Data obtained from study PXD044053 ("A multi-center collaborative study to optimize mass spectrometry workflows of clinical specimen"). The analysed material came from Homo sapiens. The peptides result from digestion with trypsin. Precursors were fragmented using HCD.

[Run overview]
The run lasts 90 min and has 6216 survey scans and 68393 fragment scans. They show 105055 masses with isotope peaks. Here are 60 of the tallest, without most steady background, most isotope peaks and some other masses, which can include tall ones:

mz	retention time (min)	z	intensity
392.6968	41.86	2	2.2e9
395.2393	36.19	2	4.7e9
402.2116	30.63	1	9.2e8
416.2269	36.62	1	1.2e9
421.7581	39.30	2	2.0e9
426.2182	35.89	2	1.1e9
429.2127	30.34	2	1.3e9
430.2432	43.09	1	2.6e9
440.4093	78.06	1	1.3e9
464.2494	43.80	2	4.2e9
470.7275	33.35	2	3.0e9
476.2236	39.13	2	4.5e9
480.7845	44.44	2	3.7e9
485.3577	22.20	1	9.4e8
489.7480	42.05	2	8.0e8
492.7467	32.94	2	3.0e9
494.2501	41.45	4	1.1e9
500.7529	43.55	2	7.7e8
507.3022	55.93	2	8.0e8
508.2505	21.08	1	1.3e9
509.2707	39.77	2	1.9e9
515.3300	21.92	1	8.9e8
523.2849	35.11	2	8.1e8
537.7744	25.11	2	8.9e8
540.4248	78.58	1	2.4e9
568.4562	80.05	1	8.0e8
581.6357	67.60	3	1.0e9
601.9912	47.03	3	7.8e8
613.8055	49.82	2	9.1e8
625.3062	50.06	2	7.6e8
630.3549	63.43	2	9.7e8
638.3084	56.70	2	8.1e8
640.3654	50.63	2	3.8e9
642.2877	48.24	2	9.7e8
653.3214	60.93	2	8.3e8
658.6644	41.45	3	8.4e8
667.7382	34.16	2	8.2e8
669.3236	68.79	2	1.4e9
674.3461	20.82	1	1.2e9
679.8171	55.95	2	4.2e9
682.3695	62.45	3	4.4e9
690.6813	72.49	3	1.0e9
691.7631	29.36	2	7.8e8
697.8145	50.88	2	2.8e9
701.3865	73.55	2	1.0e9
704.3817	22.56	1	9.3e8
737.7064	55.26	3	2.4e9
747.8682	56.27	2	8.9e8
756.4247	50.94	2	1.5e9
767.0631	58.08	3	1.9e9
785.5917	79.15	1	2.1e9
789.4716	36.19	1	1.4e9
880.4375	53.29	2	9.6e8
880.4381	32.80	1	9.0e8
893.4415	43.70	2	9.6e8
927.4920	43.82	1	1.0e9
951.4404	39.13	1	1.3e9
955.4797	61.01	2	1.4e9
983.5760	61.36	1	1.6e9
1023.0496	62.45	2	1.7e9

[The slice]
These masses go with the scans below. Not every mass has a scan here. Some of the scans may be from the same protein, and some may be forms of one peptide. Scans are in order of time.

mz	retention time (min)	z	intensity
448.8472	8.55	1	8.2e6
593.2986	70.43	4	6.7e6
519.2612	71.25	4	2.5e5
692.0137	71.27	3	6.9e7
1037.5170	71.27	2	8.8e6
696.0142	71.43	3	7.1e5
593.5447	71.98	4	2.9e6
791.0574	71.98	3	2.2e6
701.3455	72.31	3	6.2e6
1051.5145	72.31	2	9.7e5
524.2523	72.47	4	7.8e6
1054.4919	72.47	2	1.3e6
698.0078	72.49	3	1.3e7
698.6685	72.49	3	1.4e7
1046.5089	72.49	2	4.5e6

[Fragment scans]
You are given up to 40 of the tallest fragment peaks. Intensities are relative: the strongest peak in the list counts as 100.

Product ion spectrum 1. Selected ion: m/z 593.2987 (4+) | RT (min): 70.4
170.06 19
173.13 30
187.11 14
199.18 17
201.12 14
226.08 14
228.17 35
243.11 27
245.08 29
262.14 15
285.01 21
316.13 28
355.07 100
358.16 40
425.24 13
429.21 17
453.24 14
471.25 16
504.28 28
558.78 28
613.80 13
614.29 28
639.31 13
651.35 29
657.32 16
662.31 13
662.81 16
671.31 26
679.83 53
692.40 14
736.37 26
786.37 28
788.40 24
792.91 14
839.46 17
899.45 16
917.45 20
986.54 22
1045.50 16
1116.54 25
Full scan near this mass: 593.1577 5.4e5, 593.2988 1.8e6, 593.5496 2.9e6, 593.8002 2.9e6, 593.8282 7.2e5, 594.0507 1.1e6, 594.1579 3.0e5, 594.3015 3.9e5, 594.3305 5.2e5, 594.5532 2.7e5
Best candidate: EDLIWELLNQAQEHFGK(+57.02)DK
Chance of being right: 0.70
Alternative assignments: none in contention
From: Serotransferrin (TF, P02787), if the peptide is right
Ion assignments: 243.11 internal NQ, 245.08 b2, 262.14 y2, 316.13 internal WE, 358.16 b3, 429.21 internal IWE, 453.24 b4-H2O, 471.25 b4, 504.28 y4, 558.78 y9²⁺, 613.80 y10-H2O²⁺, 614.29 y10-NH3²⁺, 639.31 b5-H2O, 651.35 y5, 657.32 b5, 671.31 y11-NH3²⁺, 679.83 y11²⁺, 736.37 y12²⁺, 786.37 b6, 788.40 y6, 792.91 y13²⁺, 899.45 b7, 917.45 y7, 1045.50 y8, 1116.54 y9

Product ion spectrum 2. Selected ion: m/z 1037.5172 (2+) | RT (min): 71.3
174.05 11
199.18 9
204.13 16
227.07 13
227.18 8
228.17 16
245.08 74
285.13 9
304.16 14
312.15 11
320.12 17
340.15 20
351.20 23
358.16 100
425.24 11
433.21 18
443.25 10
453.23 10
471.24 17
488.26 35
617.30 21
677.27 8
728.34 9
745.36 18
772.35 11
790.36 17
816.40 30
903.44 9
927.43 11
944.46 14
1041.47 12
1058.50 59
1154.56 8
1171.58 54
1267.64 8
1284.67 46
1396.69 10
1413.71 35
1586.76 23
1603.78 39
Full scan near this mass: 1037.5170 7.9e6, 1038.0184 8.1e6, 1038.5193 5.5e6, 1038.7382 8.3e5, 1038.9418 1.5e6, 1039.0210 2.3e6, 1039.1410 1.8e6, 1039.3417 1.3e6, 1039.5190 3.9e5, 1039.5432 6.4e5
Best candidate: EDLIW(+3.99)ELLNQAQEHFGK
Chance of being right: 0.90
Alternative assignments: none in contention
From: Serotransferrin (TF, P02787)
Ion assignments: 199.18 internal LI-CO, 204.13 y2, 227.07 b2-H2O, 227.18 internal LI, 245.08 b2, 285.13 internal HF, 304.16 internal IW(+3.99), 320.12 internal W(+3.99)E, 340.15 b3-H2O, 351.20 y3, 358.16 b3, 433.21 internal IW(+3.99)E, 443.25 a4, 453.23 b4-H2O, 471.24 b4, 488.26 y4, 617.30 y5, 728.34 y6-NH3, 745.36 y6, 772.35 b6-H2O, 790.36 b6, 816.40 y7, 903.44 b7, 927.43 y8-NH3, 944.46 y8, 1041.47 y9-NH3, 1058.50 y9, 1154.56 y10-NH3, 1171.58 y10, 1267.64 y11-NH3, 1284.67 y11, 1396.69 y12-NH3, 1413.71 y12, 1586.76 b13, 1603.78 y13

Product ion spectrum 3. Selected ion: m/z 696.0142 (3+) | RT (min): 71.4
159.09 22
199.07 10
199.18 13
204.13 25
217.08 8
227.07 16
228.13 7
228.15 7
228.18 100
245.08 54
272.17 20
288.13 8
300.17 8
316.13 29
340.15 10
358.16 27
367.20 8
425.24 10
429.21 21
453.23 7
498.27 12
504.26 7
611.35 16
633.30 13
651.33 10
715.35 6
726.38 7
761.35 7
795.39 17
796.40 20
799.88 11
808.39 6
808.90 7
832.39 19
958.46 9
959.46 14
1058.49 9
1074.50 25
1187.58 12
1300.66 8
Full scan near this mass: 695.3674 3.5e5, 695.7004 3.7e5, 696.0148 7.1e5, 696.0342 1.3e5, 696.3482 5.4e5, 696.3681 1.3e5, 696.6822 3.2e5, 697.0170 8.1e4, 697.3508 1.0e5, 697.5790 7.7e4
Best candidate: EDLIWELLNQAQEH(+15.99)FGK
Chance of being right: 0.45
Alternative assignments: none in contention
From: Serotransferrin (TF, P02787), if the peptide is right
Ion assignments: 159.09 immonium W, 204.13 y2, 217.08 a2, 227.07 b2-H2O, 228.13 internal LN, 245.08 b2, 288.13 internal WE-CO, 300.17 internal IW, 316.13 internal WE, 340.15 b3-H2O, 358.16 b3, 429.21 internal IWE, 453.23 b4-H2O, 504.26 y4, 633.30 y5, 715.35 y12²⁺, 761.35 y6, 799.88 y13-NH3²⁺, 808.39 y13²⁺, 832.39 y7, 1074.50 y9, 1187.58 y10, 1300.66 y11

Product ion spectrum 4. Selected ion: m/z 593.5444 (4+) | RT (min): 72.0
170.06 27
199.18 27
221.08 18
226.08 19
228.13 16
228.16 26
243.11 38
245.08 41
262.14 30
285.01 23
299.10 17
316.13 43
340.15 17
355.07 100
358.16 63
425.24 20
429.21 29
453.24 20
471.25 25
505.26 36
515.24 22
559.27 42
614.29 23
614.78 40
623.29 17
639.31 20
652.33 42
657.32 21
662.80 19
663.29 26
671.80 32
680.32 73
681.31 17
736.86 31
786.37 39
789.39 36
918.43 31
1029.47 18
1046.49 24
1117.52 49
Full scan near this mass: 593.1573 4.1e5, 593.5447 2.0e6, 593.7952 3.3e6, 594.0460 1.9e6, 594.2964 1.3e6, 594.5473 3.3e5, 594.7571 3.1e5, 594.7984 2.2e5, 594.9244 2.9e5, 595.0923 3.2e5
Against scan 2, this peptide measures about 297.13 Da heavier. The peaks in common include that scan's b2, b3 and b4.
Best candidate: EDLIWELLNQAQEHFGK(+58.01)DK
Chance of being right: 0.70
Alternative assignments: none in contention
From: Serotransferrin (TF, P02787), if the peptide is right
Ion assignments: 228.13 internal LN, 243.11 internal NQ, 245.08 b2, 262.14 y2, 316.13 internal WE, 340.15 b3-H2O, 358.16 b3, 429.21 internal IWE, 453.24 b4-H2O, 471.25 b4, 505.26 y4, 515.24 y8-NH3²⁺, 559.27 y9²⁺, 614.29 y10-H2O²⁺, 614.78 y10-NH3²⁺, 623.29 y10²⁺, 639.31 b5-H2O, 652.33 y5, 657.32 b5, 671.80 y11-NH3²⁺, 680.32 y11²⁺, 736.86 y12²⁺, 786.37 b6, 789.39 y6, 918.43 y7, 1029.47 y8-NH3, 1046.49 y8, 1117.52 y9

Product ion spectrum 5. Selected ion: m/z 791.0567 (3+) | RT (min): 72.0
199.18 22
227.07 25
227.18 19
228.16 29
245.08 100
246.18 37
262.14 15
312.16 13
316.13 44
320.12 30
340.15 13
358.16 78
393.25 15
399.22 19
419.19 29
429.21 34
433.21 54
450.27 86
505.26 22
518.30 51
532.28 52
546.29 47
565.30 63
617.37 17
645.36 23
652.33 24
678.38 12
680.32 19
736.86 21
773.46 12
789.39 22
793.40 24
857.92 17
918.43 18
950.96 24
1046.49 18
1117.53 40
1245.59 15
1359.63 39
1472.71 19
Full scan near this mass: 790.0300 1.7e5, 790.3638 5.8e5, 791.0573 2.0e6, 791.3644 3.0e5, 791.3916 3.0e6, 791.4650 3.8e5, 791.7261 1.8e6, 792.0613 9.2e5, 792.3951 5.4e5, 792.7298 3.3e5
Best candidate: EDLIWELLNQAQEHFGK(+58.01)DK
Chance of being right: 0.75
Alternative assignments: none in contention
From: Serotransferrin (TF, P02787), if the peptide is right
Ion assignments: 199.18 internal LI-CO, 227.07 b2-H2O, 227.18 internal LI, 245.08 b2, 262.14 y2, 316.13 internal WE, 340.15 b3-H2O, 358.16 b3, 429.21 internal IWE, 505.26 y4, 652.33 y5, 680.32 y11²⁺, 736.86 y12²⁺, 789.39 y6, 793.40 y13²⁺, 857.92 y14²⁺, 918.43 y7, 950.96 y15²⁺, 1046.49 y8, 1117.53 y9, 1245.59 y10, 1359.63 y11, 1472.71 y12

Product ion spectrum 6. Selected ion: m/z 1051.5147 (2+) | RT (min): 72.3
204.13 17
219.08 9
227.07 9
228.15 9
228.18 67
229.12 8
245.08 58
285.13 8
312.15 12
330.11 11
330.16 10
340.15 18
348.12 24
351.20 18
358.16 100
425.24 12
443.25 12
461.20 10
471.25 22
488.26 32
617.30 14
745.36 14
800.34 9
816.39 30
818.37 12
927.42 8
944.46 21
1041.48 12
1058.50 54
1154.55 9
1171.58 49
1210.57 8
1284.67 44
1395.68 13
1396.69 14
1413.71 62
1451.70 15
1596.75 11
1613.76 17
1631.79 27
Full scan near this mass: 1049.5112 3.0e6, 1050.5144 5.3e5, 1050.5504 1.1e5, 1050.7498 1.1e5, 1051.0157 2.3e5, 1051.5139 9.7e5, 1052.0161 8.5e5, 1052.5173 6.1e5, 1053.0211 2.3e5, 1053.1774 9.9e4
Compared with scan 2, this peptide measures about 27.99 Da heavier. Shared peaks include that scan's y5, y6, y7, y8, y9, y10, y11 and y12. Moved by the same mass: that scan's b6 to 818.37, y13 to 1631.79.
Best candidate: EDLIW(+31.99)ELLNQAQEHFGK
Chance of being right: 0.90
Alternative assignments: none in contention
From: Serotransferrin (TF, P02787)
Ion assignments: 204.13 y2, 227.07 b2-H2O, 229.12 internal DL, 245.08 b2, 285.13 internal HF, 330.11 internal W(+31.99)E-H2O, 330.16 a3, 340.15 b3-H2O, 348.12 internal W(+31.99)E, 351.20 y3, 358.16 b3, 443.25 a4, 461.20 internal IW(+31.99)E, 471.25 b4, 488.26 y4, 617.30 y5, 745.36 y6, 800.34 b6-H2O, 816.39 y7, 818.37 b6, 927.42 y8-NH3, 944.46 y8, 1041.48 y9-NH3, 1058.50 y9, 1154.55 y10-NH3, 1171.58 y10, 1284.67 y11, 1395.68 y12-H2O, 1396.69 y12-NH3, 1413.71 y12, 1596.75 b13-H2O, 1613.76 y13-H2O, 1631.79 y13

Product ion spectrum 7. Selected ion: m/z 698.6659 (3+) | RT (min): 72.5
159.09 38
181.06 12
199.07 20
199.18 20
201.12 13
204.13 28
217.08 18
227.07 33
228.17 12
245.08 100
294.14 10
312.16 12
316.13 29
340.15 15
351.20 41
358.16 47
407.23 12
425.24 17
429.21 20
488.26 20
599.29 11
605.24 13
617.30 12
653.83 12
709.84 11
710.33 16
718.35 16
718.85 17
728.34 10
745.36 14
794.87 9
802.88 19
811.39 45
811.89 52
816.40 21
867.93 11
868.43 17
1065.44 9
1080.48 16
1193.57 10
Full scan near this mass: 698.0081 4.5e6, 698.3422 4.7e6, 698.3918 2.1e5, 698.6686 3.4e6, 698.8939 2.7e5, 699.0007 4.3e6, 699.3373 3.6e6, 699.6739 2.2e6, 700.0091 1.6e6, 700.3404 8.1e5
Relative to scan 6, this peptide measures about 8.04 Da lighter. The peaks in common include that scan's b2, b3, y2, y3, y4, y5, y6 and y7.
Best candidate: EDLIWELLNQAQEHFGK with an aluminium ion in place of three protons (+23.958 Da) (unlocalised)
Chance of being right: 0.90
Alternative assignments: none in contention
From: Serotransferrin (TF, P02787)
Ion assignments: 159.09 immonium W, 204.13 y2, 217.08 a2, 227.07 b2-H2O, 245.08 b2, 340.15 b3-H2O, 351.20 y3, 358.16 b3, 488.26 y4, 599.29 y5-H2O, 617.30 y5, 710.33 y12-H2O²⁺, 728.34 y6-NH3, 745.36 y6, 816.40 y7

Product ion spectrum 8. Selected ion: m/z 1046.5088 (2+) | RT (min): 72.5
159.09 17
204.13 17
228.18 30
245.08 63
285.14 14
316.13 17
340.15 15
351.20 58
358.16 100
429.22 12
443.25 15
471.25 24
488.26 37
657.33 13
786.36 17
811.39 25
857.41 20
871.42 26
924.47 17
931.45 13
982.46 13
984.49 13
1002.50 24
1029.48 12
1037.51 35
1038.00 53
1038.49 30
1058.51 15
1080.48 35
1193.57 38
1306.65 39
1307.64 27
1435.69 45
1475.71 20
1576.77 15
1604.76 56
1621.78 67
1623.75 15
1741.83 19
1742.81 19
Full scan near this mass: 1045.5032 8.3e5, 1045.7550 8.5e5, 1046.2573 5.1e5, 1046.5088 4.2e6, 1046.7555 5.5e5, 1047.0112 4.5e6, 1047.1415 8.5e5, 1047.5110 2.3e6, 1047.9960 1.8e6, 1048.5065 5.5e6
Best candidate: no peptide assigned

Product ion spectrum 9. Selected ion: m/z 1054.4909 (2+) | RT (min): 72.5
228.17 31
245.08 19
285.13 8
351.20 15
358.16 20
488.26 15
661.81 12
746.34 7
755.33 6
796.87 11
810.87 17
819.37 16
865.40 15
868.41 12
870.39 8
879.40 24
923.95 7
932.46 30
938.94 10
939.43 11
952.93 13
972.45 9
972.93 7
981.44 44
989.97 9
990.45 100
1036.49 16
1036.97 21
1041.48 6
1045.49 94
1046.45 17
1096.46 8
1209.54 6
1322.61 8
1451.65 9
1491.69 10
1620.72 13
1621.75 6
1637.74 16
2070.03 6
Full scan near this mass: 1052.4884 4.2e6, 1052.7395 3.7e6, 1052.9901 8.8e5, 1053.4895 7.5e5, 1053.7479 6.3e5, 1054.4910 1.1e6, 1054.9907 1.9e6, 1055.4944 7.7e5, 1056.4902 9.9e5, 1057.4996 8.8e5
Best candidate: not identified

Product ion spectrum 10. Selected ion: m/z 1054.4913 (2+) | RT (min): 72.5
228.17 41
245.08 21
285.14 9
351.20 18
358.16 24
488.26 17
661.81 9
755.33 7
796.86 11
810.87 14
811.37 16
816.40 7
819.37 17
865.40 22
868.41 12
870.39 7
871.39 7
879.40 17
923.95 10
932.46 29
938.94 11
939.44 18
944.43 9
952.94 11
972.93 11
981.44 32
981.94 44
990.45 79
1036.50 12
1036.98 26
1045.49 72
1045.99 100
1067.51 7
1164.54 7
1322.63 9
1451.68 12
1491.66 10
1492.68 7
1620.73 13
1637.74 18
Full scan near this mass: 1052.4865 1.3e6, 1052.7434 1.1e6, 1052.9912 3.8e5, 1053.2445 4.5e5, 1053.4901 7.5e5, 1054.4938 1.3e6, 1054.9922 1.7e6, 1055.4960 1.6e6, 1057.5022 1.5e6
Best candidate: none found

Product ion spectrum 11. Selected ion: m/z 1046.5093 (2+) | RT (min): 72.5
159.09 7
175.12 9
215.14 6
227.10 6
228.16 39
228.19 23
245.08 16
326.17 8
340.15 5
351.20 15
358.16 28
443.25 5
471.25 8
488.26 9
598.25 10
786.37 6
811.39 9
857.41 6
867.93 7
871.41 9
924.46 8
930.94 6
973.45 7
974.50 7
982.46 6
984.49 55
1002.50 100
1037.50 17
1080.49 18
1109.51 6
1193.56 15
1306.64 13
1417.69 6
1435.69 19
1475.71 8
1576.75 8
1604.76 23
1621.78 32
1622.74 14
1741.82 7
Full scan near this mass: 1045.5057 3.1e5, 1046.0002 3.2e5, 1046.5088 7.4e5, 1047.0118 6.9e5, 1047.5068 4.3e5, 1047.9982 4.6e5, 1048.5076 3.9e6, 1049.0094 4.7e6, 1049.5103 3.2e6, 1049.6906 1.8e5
Compared with scan 7, the neutral mass is about 1.97 Da lighter. The peaks in common include scan 7's b2, b3, y3 and y4.
Best candidate: EDLIWELLNQAQEHFGK plus a sodium ion in place of a proton (+21.982 Da), site not determined
Chance of being right: 0.90
Alternative assignments: none in contention
From: Serotransferrin (TF, P02787)
Ion assignments: 159.09 immonium W, 245.08 b2, 340.15 b3-H2O, 351.20 y3, 358.16 b3, 443.25 a4, 471.25 b4, 488.26 y4, 786.37 b6, 811.39 y13²⁺, 867.93 y14²⁺, 871.41 b14²⁺, 924.46 y15²⁺, 973.45 b16²⁺, 1037.50 precursor-H2O²⁺, 1080.49 y9, 1193.56 y10, 1306.64 y11, 1417.69 y12-H2O, 1435.69 y12, 1576.75 a13, 1604.76 b13, 1621.78 y13, 1741.82 b14

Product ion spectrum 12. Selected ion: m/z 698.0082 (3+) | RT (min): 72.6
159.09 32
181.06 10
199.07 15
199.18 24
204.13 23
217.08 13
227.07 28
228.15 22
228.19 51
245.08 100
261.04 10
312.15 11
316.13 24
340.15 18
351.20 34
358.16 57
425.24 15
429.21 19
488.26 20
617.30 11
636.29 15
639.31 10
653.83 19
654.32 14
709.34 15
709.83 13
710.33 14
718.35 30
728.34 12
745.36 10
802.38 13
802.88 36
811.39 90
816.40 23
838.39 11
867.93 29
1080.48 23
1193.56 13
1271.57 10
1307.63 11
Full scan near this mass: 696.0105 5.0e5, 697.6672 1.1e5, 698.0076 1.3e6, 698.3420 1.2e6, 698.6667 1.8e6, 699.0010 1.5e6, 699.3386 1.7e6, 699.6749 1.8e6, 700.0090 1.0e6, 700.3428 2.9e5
Same neutral mass and time as scan 11, whose b2, b3, y3, y4, y9, y10, y13²⁺ and y14²⁺ are here too. So it is probably the same peptide, though this scan can't settle it alone.
Best candidate: unassigned

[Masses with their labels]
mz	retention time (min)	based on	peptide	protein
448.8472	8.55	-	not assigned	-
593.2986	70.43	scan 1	EDLIWELLNQAQEHFGK(+57.02)DK (uncertain)	TF, if the peptide is right
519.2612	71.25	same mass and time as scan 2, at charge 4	EDLIW(+3.99)ELLNQAQEHFGK	TF
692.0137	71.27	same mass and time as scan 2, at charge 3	EDLIW(+3.99)ELLNQAQEHFGK	TF
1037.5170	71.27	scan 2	EDLIW(+3.99)ELLNQAQEHFGK	TF
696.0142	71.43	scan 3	EDLIWELLNQAQEH(+15.99)FGK (only a guess)	TF, if the peptide is right
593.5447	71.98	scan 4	EDLIWELLNQAQEHFGK(+58.01)DK (uncertain)	TF, if the peptide is right
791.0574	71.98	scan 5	EDLIWELLNQAQEHFGK(+58.01)DK (uncertain)	TF, if the peptide is right
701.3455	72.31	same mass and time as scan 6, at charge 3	EDLIW(+31.99)ELLNQAQEHFGK	TF
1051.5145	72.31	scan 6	EDLIW(+31.99)ELLNQAQEHFGK	TF
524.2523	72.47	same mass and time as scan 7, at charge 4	EDLIWELLNQAQEHFGK and an aluminium ion in place of three protons (+23.958 Da), position not fixed by the fragments	TF
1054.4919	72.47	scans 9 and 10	not assigned	-
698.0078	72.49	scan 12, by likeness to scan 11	EDLIWELLNQAQEHFGK plus a sodium ion in place of a proton (+21.982 Da), site not determined	TF
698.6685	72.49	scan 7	EDLIWELLNQAQEHFGK with an aluminium ion in place of three protons (+23.958 Da) (unlocalised)	TF
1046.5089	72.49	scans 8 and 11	EDLIWELLNQAQEHFGK + a sodium ion in place of a proton (+21.982 Da) (site open)	TF